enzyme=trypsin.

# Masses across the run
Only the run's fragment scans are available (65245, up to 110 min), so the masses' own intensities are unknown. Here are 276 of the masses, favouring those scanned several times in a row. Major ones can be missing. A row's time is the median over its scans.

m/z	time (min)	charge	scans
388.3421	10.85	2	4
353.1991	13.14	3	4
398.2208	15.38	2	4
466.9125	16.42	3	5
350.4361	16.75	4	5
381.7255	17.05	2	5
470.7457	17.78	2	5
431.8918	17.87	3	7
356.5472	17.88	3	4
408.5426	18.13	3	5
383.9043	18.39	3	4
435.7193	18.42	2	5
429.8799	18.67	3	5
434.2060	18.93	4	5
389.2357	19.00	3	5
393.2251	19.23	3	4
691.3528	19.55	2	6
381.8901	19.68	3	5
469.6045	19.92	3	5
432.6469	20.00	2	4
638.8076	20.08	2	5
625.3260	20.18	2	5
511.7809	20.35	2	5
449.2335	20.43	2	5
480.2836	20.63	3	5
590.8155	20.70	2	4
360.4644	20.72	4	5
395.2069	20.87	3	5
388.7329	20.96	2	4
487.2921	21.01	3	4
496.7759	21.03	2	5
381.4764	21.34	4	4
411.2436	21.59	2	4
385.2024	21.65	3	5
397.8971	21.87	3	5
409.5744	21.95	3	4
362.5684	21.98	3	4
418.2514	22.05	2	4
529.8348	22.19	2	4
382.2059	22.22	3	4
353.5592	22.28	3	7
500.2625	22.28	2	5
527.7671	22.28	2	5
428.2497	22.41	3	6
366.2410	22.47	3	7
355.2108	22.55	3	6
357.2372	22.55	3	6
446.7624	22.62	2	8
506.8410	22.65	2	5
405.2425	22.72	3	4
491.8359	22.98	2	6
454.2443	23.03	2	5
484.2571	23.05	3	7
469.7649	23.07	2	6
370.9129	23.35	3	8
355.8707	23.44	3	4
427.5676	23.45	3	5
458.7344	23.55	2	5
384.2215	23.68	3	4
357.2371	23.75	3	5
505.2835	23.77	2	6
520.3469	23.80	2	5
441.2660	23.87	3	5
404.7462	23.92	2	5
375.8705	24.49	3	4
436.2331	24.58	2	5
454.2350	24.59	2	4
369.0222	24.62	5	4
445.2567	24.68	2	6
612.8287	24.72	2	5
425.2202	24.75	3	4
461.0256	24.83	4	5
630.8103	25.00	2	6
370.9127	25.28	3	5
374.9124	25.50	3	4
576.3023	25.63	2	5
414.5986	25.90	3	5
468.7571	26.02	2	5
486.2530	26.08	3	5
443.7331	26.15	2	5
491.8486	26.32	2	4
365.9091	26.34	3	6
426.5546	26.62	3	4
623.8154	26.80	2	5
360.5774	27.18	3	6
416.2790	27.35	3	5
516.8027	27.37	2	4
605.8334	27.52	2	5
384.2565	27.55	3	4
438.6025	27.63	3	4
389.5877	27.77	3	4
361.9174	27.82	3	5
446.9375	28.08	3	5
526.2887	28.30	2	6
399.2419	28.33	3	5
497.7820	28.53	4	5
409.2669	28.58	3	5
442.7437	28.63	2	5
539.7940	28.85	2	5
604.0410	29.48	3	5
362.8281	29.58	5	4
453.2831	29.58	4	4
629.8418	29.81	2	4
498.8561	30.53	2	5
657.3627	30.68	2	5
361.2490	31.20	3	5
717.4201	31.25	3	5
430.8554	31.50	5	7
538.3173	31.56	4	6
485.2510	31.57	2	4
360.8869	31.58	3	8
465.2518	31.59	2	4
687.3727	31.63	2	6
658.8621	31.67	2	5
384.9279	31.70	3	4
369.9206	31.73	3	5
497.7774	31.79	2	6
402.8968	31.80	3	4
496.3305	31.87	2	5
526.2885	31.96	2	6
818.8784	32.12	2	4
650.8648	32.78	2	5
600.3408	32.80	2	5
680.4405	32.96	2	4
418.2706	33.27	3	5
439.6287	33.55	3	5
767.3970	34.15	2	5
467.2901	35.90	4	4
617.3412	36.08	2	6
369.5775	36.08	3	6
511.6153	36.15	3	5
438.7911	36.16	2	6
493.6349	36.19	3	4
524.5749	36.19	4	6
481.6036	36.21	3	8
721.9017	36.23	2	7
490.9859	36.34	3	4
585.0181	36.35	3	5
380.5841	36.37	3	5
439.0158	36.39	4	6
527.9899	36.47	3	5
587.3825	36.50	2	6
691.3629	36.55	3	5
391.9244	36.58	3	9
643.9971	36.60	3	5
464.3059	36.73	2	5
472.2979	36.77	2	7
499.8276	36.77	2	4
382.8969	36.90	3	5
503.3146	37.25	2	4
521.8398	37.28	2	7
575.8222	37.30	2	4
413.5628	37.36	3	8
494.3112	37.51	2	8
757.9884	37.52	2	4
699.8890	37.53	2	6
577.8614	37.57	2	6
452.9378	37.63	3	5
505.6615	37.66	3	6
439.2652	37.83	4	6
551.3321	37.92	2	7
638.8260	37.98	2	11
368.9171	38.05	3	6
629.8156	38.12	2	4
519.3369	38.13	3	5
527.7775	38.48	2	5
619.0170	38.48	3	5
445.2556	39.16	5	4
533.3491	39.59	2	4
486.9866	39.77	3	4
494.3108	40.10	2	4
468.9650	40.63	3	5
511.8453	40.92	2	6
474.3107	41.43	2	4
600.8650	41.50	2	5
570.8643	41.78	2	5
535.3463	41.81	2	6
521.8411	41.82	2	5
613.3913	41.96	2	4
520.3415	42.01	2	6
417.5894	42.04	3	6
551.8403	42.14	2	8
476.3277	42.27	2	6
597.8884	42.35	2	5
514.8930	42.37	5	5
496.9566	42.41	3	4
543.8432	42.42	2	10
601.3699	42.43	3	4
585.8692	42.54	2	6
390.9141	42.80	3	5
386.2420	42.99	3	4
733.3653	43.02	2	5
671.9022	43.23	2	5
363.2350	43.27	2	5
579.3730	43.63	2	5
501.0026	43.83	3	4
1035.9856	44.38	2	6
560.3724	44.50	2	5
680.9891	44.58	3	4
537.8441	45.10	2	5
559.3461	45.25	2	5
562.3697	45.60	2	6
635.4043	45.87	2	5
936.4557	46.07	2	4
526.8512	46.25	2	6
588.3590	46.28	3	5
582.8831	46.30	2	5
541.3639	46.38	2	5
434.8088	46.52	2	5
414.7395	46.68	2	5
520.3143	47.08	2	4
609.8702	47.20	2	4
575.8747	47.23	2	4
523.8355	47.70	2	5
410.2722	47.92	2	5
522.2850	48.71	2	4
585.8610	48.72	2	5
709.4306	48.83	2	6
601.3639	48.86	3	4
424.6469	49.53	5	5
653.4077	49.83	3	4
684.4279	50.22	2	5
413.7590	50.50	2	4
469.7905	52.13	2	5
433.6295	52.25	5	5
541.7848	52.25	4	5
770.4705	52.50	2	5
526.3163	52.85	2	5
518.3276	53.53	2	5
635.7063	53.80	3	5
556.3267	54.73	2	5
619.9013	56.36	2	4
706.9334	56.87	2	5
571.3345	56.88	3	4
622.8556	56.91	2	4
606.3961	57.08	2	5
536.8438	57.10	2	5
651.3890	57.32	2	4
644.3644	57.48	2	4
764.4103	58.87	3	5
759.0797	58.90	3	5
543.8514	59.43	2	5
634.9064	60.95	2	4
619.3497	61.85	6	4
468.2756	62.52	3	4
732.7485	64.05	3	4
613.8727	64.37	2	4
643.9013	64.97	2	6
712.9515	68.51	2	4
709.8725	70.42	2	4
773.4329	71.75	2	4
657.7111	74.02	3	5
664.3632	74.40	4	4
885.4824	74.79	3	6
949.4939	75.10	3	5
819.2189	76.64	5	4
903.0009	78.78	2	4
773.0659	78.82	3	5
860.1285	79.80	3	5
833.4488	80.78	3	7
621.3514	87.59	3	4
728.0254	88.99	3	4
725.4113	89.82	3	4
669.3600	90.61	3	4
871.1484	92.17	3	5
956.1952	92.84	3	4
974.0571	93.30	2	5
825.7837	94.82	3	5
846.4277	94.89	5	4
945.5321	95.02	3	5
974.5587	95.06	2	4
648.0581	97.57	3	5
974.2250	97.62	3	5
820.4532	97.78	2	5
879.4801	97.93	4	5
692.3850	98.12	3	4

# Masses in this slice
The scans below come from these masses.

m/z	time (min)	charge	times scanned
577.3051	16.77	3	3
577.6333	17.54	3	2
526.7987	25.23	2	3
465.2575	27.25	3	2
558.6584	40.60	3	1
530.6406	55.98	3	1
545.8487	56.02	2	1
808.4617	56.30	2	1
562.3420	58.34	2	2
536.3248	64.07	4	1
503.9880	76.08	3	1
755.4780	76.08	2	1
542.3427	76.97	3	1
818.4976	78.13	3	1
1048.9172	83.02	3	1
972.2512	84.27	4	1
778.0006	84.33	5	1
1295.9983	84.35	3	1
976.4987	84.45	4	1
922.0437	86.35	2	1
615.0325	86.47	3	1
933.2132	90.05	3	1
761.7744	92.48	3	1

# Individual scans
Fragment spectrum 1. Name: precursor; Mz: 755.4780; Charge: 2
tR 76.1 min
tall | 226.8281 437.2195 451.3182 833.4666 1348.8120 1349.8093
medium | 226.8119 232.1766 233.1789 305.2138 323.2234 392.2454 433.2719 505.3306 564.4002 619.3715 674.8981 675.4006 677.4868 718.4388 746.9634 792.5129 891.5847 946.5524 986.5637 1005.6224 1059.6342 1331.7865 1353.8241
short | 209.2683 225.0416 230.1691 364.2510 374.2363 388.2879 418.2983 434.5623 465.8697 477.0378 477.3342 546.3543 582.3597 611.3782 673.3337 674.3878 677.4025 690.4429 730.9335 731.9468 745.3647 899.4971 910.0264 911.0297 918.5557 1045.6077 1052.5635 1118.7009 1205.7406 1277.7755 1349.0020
Possible sequences:
1. (+304.21)-SLNVDILK(+304.21) 99%
Peak annotations: y1 451.3182; b5 833.4666; b7 1059.6342; b6 946.5524; b1 392.2454; y2 564.4002; b3 619.3715; y3 677.4868; y4 792.5129; b4 718.4388; whole tag 305.2138; y5 891.5847; y6 1005.6224; p-NH3^2 746.9634; b2 505.3306; a2 477.3342; a4 690.4429; a6 918.5557; y7 1118.7009; a1 364.2510

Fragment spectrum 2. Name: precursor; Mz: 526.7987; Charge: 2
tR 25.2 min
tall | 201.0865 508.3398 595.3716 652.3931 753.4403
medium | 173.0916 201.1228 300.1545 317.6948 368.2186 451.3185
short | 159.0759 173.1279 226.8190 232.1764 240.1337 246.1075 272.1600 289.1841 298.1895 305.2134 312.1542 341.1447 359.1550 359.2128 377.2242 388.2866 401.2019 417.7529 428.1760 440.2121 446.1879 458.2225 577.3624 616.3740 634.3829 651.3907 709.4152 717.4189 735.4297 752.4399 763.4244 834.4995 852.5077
Possible sequences:
1. AEVTGSGK(+304.21) 99%
Peak annotations: y4 652.3931; b2 201.0865; y5 753.4403; y2 508.3398; y3 595.3716; a2 173.0916; y1 451.3185; int VT 201.1228; b3 300.1545; y5-H2O^2 368.2186; y4-H2O^2 317.6948; y5-H2O 735.4297; int VT-CO 173.1279; y4-H2O 634.3829; y6 852.5077; int TG 159.0759; b4 401.2019; whole tag 305.2134; y5^2 377.2242; y6-H2O^2 417.7529; y3-H2O 577.3624; int TGS 246.1075; a3 272.1600; b5-H2O 440.2121; b5 458.2225; y6-H2O 834.4995

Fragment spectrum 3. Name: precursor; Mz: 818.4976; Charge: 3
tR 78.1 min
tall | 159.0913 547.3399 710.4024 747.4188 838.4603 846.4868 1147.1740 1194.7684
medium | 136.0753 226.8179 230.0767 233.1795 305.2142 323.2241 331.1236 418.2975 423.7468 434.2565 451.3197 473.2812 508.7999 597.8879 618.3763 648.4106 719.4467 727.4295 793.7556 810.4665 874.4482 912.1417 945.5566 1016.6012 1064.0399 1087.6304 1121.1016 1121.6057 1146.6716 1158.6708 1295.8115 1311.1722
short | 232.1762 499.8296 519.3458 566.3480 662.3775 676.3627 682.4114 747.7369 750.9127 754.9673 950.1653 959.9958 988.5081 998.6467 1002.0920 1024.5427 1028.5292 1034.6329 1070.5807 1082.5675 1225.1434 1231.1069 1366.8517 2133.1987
Possible sequences:
1. (+304.21)-ELAEVVAAATPVK(+304.21)DK(+304.21) 99%
Peak annotations: b2 547.3399; b5 846.4868; b4 747.4188; y5 1194.7684; y5^2 597.8879; b6 945.5566; y1 451.3197; b1 434.2565; b7 1016.6012; y8^2 719.4467; b8 1087.6304; b3 618.3763; whole tag 305.2142; y6^2 648.4106; b9 1158.6708; y6 1295.8115; y7 1366.8517; y2 566.3480; a2 519.3458; y3 998.6467; y9^2 754.9673; b14^2 1002.0920; y3^2 499.8296

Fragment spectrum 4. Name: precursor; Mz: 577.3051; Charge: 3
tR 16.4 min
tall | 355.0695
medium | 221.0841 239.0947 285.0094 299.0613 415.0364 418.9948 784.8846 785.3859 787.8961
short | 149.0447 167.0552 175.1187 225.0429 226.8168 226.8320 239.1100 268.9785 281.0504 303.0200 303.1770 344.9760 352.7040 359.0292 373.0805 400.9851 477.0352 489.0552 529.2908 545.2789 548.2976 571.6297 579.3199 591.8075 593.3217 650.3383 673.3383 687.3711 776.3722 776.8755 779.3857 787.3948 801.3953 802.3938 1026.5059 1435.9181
Possible sequences:
1. (+304.21)-QDRPQQQNQQR 90%
Peak annotations: y8 1026.5059; y9^2 591.8075; y1 175.1187; b8^2 650.3383; b2 548.2976; y6 801.3953; b6^2 529.2908; b7^2 593.3217; y5 673.3383; b3-NH3 687.3711; p-NH3^3 571.6297; b3^2 352.7040; y4 545.2789; y2 303.1770

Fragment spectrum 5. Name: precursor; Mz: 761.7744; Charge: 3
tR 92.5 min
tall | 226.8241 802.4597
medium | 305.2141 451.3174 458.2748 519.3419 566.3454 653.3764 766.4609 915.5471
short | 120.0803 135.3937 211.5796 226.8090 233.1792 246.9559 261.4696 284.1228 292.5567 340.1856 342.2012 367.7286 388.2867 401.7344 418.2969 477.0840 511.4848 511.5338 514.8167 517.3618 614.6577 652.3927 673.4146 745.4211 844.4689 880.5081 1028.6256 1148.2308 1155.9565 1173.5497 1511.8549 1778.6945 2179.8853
Possible sequences:
1. (+304.21)-TLPGEILLDFNLSDK(+304.21) 98%
Peak annotations: b5 802.4597; y3 653.3764; b6 915.5471; y1 451.3174; b2 519.3419; y2 566.3454; whole tag 305.2141; y4 766.4609; b7 1028.6256; int PGE 284.1228; b4 673.4146; y5 880.5081; int LLD 342.2012; imm(F) 120.0803

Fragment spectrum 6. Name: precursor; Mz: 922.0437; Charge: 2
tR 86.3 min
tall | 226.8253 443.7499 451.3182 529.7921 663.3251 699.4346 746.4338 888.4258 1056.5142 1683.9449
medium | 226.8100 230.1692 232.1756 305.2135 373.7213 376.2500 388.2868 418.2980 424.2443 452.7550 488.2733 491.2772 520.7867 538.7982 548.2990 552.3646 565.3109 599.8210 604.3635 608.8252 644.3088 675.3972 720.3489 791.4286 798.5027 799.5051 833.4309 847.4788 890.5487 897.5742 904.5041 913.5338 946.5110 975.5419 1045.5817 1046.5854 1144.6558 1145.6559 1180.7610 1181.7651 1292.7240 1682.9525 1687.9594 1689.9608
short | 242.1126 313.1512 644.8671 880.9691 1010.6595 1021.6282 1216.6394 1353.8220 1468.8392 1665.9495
Possible sequences:
1. (+304.21)-ADGN(+0.98)GLLVVFTK(+304.21) 99%
Peak annotations: y1 451.3182; b4 663.3251; y3 699.4346; b2 491.2772; b7 946.5110; y2 552.3646; b8+i 1046.5854; y4 798.5027; whole tag 305.2135; b8 1045.5817; b6 833.4309; b1 376.2500; b9 1144.6558; y8 1180.7610; b5 720.3489; b3 548.2990; y5 897.5742; p-NH3^2 913.5338; y6 1010.6595

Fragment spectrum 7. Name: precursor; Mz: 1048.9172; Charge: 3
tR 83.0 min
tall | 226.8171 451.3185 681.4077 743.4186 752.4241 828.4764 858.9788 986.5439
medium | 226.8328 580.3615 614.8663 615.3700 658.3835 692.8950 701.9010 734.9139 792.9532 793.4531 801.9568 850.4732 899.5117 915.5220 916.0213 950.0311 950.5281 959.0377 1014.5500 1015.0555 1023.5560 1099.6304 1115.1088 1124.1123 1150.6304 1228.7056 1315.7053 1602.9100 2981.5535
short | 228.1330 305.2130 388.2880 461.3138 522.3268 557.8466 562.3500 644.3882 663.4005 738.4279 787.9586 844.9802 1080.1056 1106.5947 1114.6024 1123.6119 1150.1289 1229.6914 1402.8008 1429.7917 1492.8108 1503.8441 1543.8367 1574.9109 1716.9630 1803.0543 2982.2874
Possible sequences:
1. (+304.21)-RPSLALTANSSTVNISELSAFTEK(+304.21) 99%
Peak annotations: b14^2 858.9788; y4 828.4764; y6 986.5439; y3 681.4077; b12^2 752.4241; y1 451.3185; b12-H2O^2 743.4186; b15^2+i 916.0213; y5 899.5117; b13^2 801.9568; y2 580.3615; y9 1315.7053; b13-H2O^2+i 793.4531; b15^2 915.5220; b17^2 1023.5560; b13-H2O^2 792.9532; b17-H2O^2+i 1015.0555; b19-NH3^2 1115.1088; y7 1099.6304; b16-NH3^2 950.5281; b19^2+i 1124.1123; b11^2 701.9010; b17-H2O^2 1014.5500; b11-H2O^2 692.8950; b14-NH3^2 850.4732; b20-NH3^2 1150.6304; b10^2 658.3835; b9^2+i 615.3700; b9^2 614.8663; b16^2 959.0377; b13 1602.9100; b16-H2O^2 950.0311; b18^2 1080.1056; b1 461.3138; b19-H2O^2 1114.6024; b8^2 557.8466; a13 1574.9109; b19^2 1123.6119; b14 1716.9630; whole tag 305.2130; b12 1503.8441; int NI 228.1330; b11 1402.8008; b20-H2O^2 1150.1289; y2-H2O 562.3500; b7^2 522.3268; y3-H2O 663.4005

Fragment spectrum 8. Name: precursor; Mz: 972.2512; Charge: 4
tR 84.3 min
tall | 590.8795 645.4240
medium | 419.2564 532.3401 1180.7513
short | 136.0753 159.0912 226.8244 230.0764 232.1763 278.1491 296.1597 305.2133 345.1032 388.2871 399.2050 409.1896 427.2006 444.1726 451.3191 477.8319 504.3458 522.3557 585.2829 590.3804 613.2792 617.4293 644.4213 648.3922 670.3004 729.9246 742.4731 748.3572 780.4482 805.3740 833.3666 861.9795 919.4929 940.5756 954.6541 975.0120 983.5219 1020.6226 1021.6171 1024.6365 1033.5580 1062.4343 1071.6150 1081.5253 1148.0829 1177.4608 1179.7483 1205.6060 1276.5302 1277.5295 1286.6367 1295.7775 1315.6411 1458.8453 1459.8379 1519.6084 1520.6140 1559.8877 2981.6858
Possible sequences:
1. (+304.21)-NLIPPTMWGYNDDVQDYTYDPEK(+304.21)AK(+304.21) 99%
Peak annotations: b3 645.4240; y5^2 590.8795; b2 532.3401; b1 419.2564; y5 1180.7513; a3 617.4293; y6^2 648.3922; y10^2 919.4929; y1 451.3191; y11^2 983.5219; y9^2 861.9795; y7^2 729.9246; y8^2 780.4482; a2 504.3458; imm(W) 159.0912; y11-NH3^2 975.0120; b7 1071.6150; y2 522.3557; int PPT 296.1597; int PPT-H2O 278.1491; int PPTMWG 670.3004; int PPTMW 613.2792; int PPTM 427.2006; y6 1295.7775; imm(Y) 136.0753; int NDD 345.1032; y3^2 477.8319; b6 940.5756; y3 954.6541; whole tag 305.2133; y16^2 1286.6367; y14^2 1148.0829; b4 742.4731; y7+i 1459.8379; int NDDV 444.1726; y8 1559.8877; int ND 230.0764; y7 1458.8453

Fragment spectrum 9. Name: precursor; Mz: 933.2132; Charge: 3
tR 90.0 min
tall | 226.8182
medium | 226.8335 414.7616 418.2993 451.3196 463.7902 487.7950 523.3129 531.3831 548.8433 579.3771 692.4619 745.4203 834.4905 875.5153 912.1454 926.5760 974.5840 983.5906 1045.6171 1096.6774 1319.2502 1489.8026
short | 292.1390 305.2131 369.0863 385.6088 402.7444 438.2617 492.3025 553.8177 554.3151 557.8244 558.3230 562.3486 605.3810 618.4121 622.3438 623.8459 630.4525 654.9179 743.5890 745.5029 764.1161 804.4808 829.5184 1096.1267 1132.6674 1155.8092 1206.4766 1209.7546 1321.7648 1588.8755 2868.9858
Possible sequences:
1. (+304.21)-LISEGAVASELDVIIGPHIQK(+304.21) 99%
Peak annotations: y6 983.5906; y2 579.3771; b7 974.5840; b6 875.5153; y1 451.3196; y5^2 463.7902; y7 1096.6774; b8 1045.6171; b2 531.3831; b1 418.2993; y7^2 548.8433; b12 1489.8026; y3 692.4619; y5 926.5760; y6^2 492.3025; y9^2 654.9179; b5 804.4808; y4 829.5184; b13 1588.8755; b3 618.4121; y8^2 605.3810; y8 1209.7546; whole tag 305.2131; y2-NH3 562.3486; int GPH 292.1390

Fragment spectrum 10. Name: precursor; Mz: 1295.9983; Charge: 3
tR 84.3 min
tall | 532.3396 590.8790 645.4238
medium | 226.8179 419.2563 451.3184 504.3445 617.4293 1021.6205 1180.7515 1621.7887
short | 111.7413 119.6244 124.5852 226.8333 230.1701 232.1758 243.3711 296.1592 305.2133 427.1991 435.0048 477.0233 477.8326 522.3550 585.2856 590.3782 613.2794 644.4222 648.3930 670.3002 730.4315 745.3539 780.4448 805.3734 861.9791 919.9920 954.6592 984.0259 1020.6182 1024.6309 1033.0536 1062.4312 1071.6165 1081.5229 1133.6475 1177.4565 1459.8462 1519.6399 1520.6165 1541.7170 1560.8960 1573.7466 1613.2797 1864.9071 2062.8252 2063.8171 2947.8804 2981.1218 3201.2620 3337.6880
Same neutral mass as scan 8, at another charge and at about the same time. The peaks in common include that scan's y2, y3, y3^2, y5, y5^2, y6^2, y8^2 and y9^2.
Possible sequences:
1. (+304.21)-NLIPPTMWGYNDDVQDYTYDPEK(+304.21)AK(+304.21) 99%
Peak annotations: b3 645.4238; b2 532.3396; y5^2 590.8790; y5 1180.7515; b1 419.2563; a3 617.4293; a2 504.3445; y1 451.3184; y2 522.3550; int PPTMW 613.2794; whole tag 305.2133; y9^2 861.9791; y3 954.6592; b7 1071.6165; int PPT 296.1592; y6^2 648.3930; int PPTM 427.1991; y8^2 780.4448; y3^2 477.8326; int PPTMWG 670.3002; y12^2 1033.0536

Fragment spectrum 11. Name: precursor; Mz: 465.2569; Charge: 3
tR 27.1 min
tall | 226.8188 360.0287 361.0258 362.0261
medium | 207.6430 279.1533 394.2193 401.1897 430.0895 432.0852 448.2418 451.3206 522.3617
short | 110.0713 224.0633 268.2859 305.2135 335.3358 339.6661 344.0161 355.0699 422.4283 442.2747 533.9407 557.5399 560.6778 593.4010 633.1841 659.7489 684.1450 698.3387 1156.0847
Possible sequences:
1. (+304.21)-HDEDAAK(+304.21) 80%
Peak annotations: y1 451.3206; b4^2 401.1897; y2 522.3617; b2^2 279.1533; b1 442.2747; whole tag 305.2135; y3 593.4010; imm(H) 110.0713

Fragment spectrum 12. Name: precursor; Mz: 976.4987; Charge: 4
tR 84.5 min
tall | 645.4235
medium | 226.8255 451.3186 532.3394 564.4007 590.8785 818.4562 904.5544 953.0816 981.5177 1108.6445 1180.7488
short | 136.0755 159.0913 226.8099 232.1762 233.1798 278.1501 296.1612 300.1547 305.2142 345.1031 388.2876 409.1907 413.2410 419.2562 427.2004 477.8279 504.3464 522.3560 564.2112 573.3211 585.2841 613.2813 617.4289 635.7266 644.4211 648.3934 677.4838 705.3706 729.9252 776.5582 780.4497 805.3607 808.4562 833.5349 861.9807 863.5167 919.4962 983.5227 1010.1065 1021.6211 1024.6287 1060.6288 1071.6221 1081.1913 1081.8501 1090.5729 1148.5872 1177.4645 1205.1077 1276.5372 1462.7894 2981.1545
Possible sequences:
1. (+304.21)-NLIPPTMW(+15.99)GYNDDVQDYTYDPEK(+304.21)AK(+304.21) as its M+1 isotope 85%
2. (+304.21)-NLIPPTM(+15.99)WGYNDDVQDYTYDPEK(+304.21)AK(+304.21) as its M+1 isotope 10%
Peak annotations (top candidate): b3 645.4235; y5^2 590.8785; y1 451.3186; b2 532.3394; y5 1180.7488; y11^2 983.5227; y9^2 861.9807; b1 419.2562; a3 617.4289; imm(W) 159.0913; y8^2 780.4497; y7^2 729.9252; y6^2 648.3934; y2 522.3560; y10^2 919.4962; b7 1071.6221; whole tag 305.2142; a2 504.3464; imm(Y) 136.0755; int PPTM 427.2004; int PPT-H2O 278.1501; int NDD 345.1031; y13^2 1090.5729; y3^2 477.8279; y15^2 1205.1077; int PPT 296.1612

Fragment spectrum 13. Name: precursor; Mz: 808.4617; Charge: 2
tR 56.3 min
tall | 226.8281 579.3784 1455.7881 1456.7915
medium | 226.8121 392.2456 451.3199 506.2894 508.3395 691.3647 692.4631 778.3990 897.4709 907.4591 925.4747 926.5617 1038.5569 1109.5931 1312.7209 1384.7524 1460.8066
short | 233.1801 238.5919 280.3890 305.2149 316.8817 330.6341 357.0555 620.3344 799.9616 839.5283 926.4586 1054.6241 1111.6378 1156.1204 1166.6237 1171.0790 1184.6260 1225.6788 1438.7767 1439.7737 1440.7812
Possible sequences: no peptide assigned

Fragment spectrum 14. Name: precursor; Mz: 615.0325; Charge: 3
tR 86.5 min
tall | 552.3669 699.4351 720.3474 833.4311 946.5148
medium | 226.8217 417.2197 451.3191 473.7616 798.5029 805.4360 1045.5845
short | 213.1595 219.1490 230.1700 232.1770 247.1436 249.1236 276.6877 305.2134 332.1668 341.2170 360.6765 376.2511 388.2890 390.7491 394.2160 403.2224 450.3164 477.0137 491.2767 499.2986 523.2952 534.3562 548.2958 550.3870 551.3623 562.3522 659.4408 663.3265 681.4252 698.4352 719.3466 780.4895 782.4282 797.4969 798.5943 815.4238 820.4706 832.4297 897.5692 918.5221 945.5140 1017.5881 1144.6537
The same neutral mass as scan 6, in a different charge state and at about the same time. Shared peaks include that scan's b7, b8, b9, y1, y2, y3, y4 and y5.
Possible sequences:
1. (+304.21)-ADGN(+0.98)GLLVVFTK(+304.21) 99%
Peak annotations: b6 833.4311; b5 720.3474; b7 946.5148; y3 699.4351; y2 552.3669; y1 451.3191; y4 798.5029; a6 805.4360; b8 1045.5845; b4 663.3265; b2 491.2767; y3-H2O 681.4252; int VF-CO 219.1490; y5 897.5692; a7 918.5221; b1 376.2511; whole tag 305.2134; y3-H2O^2 341.2170; y4-H2O 780.4895; int VF 247.1436; y4-H2O^2 390.7491; int LV 213.1595; int FT 249.1236; b6-H2O 815.4238; b3 548.2958; b9 1144.6537; a8 1017.5881; y2-H2O 534.3562; y2^2 276.6877

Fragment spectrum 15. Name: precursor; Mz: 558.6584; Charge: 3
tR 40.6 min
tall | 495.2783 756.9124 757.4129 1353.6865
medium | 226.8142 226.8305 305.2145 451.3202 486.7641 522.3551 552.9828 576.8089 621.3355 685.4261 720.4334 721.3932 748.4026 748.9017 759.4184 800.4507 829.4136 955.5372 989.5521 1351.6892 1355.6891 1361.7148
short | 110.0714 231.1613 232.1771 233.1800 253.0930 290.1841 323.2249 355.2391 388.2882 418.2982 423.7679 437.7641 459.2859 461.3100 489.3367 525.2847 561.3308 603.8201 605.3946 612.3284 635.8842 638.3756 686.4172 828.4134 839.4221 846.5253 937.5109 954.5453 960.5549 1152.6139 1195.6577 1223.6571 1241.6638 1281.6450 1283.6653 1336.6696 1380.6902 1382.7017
Possible sequences:
1. (+304.21)-RLYHDYAK(+304.21) 99%
Peak annotations: b5^2 495.2783; y3 685.4261; b5-NH3^2 486.7641; y1 451.3202; b5 989.5521; b6^2 576.8089; y4 800.4507; b3-NH3 720.4334; y2 522.3551; p-NH3^3 552.9828; whole tag 305.2145; b4^2 437.7641; imm(H) 110.0714; b7^2 612.3284; b7 1223.6571; b1 461.3100; y7-H2O 1195.6577; b6 1152.6139; y5 937.5109; b1^2 231.1613; b7-NH3^2 603.8201

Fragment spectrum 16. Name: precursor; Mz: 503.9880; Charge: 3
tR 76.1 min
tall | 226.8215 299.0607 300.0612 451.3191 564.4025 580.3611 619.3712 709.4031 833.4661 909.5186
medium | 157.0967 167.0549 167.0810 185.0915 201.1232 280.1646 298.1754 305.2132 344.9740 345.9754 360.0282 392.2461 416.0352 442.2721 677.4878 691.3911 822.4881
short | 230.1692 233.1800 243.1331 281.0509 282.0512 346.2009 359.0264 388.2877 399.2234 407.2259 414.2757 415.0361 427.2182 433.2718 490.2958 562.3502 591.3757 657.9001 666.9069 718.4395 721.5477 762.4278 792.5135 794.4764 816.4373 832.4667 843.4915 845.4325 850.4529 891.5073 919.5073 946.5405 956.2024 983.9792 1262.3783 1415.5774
The same neutral mass as scan 1, at another charge and at about the same time. The peaks in common include scan 1's b1, b3, b4, b5, y1, y2, y3 and y4.
Possible sequences:
1. (+304.21)-SLNVDILK(+304.21) 99%
Peak annotations: y1 451.3191; b5 833.4661; b3 619.3712; y2 564.4025; b1 392.2461; whole tag 305.2132; y3 677.4878; b4 718.4395; b5-NH3 816.4373; y4 792.5135; a3 591.3757

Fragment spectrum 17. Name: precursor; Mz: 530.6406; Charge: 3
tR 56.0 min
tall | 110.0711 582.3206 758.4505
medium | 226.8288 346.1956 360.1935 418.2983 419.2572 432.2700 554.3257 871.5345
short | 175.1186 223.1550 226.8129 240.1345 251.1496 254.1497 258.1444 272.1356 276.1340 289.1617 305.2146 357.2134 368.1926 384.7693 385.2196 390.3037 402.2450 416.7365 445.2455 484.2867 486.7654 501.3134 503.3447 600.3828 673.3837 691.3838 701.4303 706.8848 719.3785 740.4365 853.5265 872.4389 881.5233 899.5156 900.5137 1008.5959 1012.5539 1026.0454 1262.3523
Possible sequences:
1. (+304.21)-GGYHLGTVVLNR 99%
Peak annotations: b3 582.3206; imm(H) 110.0711; y7 758.4505; a3 554.3257; y8 871.5345; b4^2 360.1935; b2 419.2572; y4 501.3134; y6 701.4303; b7-H2O^2 486.7654; y1 175.1186; y5 600.3828; b4 719.3785; b6^2 445.2455; a4 691.3838; y3-NH3 385.2196; y7-H2O 740.4365; y2-NH3 272.1356; int GTV-H2O 240.1345; int GTVV 357.2134; b5^2 416.7365; y3 402.2450; whole tag 305.2146; int HL-CO 223.1550; y8-H2O 853.5265; y4-NH3 484.2867; int HL 251.1496; int GTV 258.1444; y9 1008.5959; y2 289.1617

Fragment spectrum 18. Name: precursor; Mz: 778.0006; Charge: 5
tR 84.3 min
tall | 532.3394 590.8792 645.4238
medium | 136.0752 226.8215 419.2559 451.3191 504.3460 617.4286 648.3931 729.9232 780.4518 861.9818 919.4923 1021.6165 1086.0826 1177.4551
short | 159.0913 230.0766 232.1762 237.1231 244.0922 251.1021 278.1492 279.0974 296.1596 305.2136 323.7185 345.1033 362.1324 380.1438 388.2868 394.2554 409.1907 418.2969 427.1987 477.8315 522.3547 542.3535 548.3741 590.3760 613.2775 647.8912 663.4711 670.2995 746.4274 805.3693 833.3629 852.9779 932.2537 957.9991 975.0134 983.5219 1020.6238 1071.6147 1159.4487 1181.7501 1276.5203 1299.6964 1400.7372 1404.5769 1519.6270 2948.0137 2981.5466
The same neutral mass as scan 10, in a different charge state and at about the same time. Recurring here: scan 10's b7, y1, y2, y3^2, y5^2, y6^2, y8^2 and y9^2.
Possible sequences:
1. (+304.21)-NLIPPTMWGYNDDVQDYTYDPEK(+304.21)AK(+304.21) 99%
Peak annotations: b3 645.4238; y5^2 590.8792; b2 532.3394; y6^2 648.3931; y7^2 729.9232; b1 419.2559; y1 451.3191; y10^2 919.4923; y8^2 780.4518; imm(Y) 136.0752; y9^2 861.9818; a3 617.4286; a2 504.3460; y2 522.3547; int PPTMW 613.2775; y3^2 477.8315; int PPT 296.1596; y5^3 394.2554; y4^2 542.3535; imm(W) 159.0913; int QD 244.0922; int PPTMWG 670.2995; y11^2 983.5219; int PPT-H2O 278.1492; int PPTM 427.1987; whole tag 305.2136; y11-NH3^2 975.0134; b7 1071.6147; int DYT 380.1438; int DY-CO 251.1021; y9-H2O^2 852.9779; int NDD 345.1033; int DY 279.0974; int DYT-H2O 362.1324; int ND 230.0766

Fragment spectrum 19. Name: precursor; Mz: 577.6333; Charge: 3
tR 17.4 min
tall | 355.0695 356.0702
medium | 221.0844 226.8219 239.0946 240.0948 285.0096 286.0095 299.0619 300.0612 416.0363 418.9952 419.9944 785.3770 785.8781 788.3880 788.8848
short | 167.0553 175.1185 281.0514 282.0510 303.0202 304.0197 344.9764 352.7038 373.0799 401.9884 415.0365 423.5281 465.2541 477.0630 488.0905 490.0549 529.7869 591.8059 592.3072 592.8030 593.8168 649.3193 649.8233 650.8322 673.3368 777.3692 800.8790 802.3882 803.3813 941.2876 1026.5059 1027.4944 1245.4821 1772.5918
Compared with scan 4, this peptide measures about 0.98 Da heavier. Shared peaks include scan 4's b3^2, y1 and y5. Moved by the same mass, divided by the ion's charge: scan 4's b6^2 to 529.7869, b7^2 to 593.8168, b8^2 to 650.8322, y6 to 802.3882, y8 to 1027.4944.
Possible sequences:
1. (+304.21)-QDRPQQ(+0.98)QNQQR 85%
Peak annotations: y9^2 592.3072; y8 1027.4944; y1 175.1185; b8^2 650.8322; y6 802.3882; y10^2 649.8233; y5 673.3368; b5^2 465.2541; b3^2 352.7038; b6^2 529.7869; b7^2 593.8168

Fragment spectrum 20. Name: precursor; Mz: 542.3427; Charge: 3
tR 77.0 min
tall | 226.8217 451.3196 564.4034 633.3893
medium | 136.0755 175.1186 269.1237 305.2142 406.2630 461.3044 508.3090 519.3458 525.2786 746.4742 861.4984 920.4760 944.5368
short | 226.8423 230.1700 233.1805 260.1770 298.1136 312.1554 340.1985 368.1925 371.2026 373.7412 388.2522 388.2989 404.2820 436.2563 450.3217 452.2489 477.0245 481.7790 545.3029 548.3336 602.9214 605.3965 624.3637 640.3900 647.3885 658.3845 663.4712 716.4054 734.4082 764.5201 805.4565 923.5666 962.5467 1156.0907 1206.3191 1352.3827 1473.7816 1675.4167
Possible sequences:
1. (+304.21)-TLNLDTVIK(+304.21) 99%
Peak annotations: b3 633.3893; y1 451.3196; y2 564.4034; b2 519.3458; b6-H2O 944.5368; b5 861.4984; b1 406.2630; b4 746.4742; whole tag 305.2142; y3 663.4712; b6 962.5467; a3 605.3965; y4 764.5201

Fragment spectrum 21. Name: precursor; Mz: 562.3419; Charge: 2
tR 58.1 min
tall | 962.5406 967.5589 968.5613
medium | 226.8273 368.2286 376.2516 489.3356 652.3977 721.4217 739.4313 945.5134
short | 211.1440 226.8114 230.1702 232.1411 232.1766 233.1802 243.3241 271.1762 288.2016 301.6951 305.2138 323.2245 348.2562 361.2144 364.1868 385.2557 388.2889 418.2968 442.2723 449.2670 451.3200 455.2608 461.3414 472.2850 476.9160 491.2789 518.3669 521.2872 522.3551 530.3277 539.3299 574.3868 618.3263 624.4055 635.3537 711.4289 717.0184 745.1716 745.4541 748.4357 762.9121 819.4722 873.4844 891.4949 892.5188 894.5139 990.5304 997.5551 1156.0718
Possible sequences:
1. (+304.21)-ALYSPIR 65%
2. (+304.21)-AIYSPLR 35%
Peak annotations (top candidate): y3-NH3 368.2286; b4 739.4313; b2 489.3356; b3 652.3977; b1 376.2516; b4-H2O 721.4217; whole tag 305.2138; y4-NH3 455.2608; y6 748.4357; y3 385.2557; y2-NH3 271.1762; y5 635.3537; a1 348.2562; y4 472.2850; a3 624.4055; y5-NH3 618.3263; int LYS 364.1868; a2 461.3414; y2 288.2016

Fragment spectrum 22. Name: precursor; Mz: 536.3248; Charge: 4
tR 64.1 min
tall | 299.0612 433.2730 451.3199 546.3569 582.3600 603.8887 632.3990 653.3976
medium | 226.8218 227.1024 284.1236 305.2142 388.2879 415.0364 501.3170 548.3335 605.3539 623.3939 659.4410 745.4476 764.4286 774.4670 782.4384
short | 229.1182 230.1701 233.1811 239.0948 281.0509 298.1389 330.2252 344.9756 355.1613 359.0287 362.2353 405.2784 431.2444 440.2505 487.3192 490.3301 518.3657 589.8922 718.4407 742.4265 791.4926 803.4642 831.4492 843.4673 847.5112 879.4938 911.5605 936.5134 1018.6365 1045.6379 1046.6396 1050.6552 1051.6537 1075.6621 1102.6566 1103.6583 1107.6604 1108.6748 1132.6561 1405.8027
Possible sequences:
1. (+304.21)-GALLDK(+304.21)GPEAMK(+304.21) 99%
Peak annotations: b3 546.3569; y1 451.3199; b7^2 632.3990; b6^2 603.8887; b2 433.2730; y2 582.3600; y3 653.3976; whole tag 305.2142; b5 774.4670; int PE 227.1024; b4 659.4410; y4 782.4384; int DK(+304.21) 548.3335; b7-H2O^2 623.3939; int DK(+304.21)G 605.3539; int GPE 284.1236; y4-H2O 764.4286; b9^2 745.4476; a3 518.3657; int K(+304.21)G 490.3301; int LD 229.1182; int PEA 298.1389; y5^2 440.2505; a2 405.2784; b1 362.2353; y5 879.4938; int LDK(+304.21)G 718.4407; y8^2 742.4265; y5-H2O^2 431.2444; int GPEA 355.1613; y6 936.5134

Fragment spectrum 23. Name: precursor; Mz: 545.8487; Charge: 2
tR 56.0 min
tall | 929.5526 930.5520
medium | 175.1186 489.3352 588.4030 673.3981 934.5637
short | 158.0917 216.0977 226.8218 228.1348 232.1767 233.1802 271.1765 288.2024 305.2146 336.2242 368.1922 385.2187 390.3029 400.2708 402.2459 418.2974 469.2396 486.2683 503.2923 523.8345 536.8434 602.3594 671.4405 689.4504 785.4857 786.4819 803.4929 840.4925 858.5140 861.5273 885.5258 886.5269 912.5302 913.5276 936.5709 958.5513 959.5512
Possible sequences:
1. (+304.21)-IAVTNLR 99%
Peak annotations: b2 489.3352; y6 673.3981; b3 588.4030; y1 175.1186; b5 803.4929; b1 418.2974; b4 689.4504; y3-NH3 385.2187; a1 390.3029; y2-NH3 271.1765; whole tag 305.2146; y2 288.2024; p-H2O^2 536.8434; y4-NH3 486.2683; y1-NH3 158.0917; b4-H2O 671.4405; y3 402.2459; y4 503.2923; b5-H2O 785.4857; y5 602.3594

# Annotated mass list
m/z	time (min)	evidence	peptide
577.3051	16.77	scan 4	(+304.21)-QDRPQQQNQQR
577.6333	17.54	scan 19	(+304.21)-QDRPQQ(+0.98)QNQQR
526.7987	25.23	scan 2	AEVTGSGK(+304.21)
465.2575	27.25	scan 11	(+304.21)-HDEDAAK(+304.21) (uncertain)
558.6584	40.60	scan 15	(+304.21)-RLYHDYAK(+304.21)
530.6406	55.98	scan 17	(+304.21)-GGYHLGTVVLNR
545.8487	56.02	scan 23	(+304.21)-IAVTNLR
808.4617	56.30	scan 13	no label
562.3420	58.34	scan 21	(+304.21)-ALYSPIR (I or L uncertain)
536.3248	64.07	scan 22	(+304.21)-GALLDK(+304.21)GPEAMK(+304.21)
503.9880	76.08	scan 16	(+304.21)-SLNVDILK(+304.21)
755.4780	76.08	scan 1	(+304.21)-SLNVDILK(+304.21)
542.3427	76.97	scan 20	(+304.21)-TLNLDTVIK(+304.21)
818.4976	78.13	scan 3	(+304.21)-ELAEVVAAATPVK(+304.21)DK(+304.21)
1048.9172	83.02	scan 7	(+304.21)-RPSLALTANSSTVNISELSAFTEK(+304.21)
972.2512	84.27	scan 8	(+304.21)-NLIPPTMWGYNDDVQDYTYDPEK(+304.21)AK(+304.21)
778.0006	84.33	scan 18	(+304.21)-NLIPPTMWGYNDDVQDYTYDPEK(+304.21)AK(+304.21)
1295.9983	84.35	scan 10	(+304.21)-NLIPPTMWGYNDDVQDYTYDPEK(+304.21)AK(+304.21)
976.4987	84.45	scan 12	(+304.21)-NLIPPTMW(+15.99)GYNDDVQDYTYDPEK(+304.21)AK(+304.21) as its M+1 isotope (site uncertain)
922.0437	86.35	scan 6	(+304.21)-ADGN(+0.98)GLLVVFTK(+304.21)
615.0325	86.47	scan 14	(+304.21)-ADGN(+0.98)GLLVVFTK(+304.21)
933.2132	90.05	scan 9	(+304.21)-LISEGAVASELDVIIGPHIQK(+304.21)
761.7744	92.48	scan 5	(+304.21)-TLPGEILLDFNLSDK(+304.21)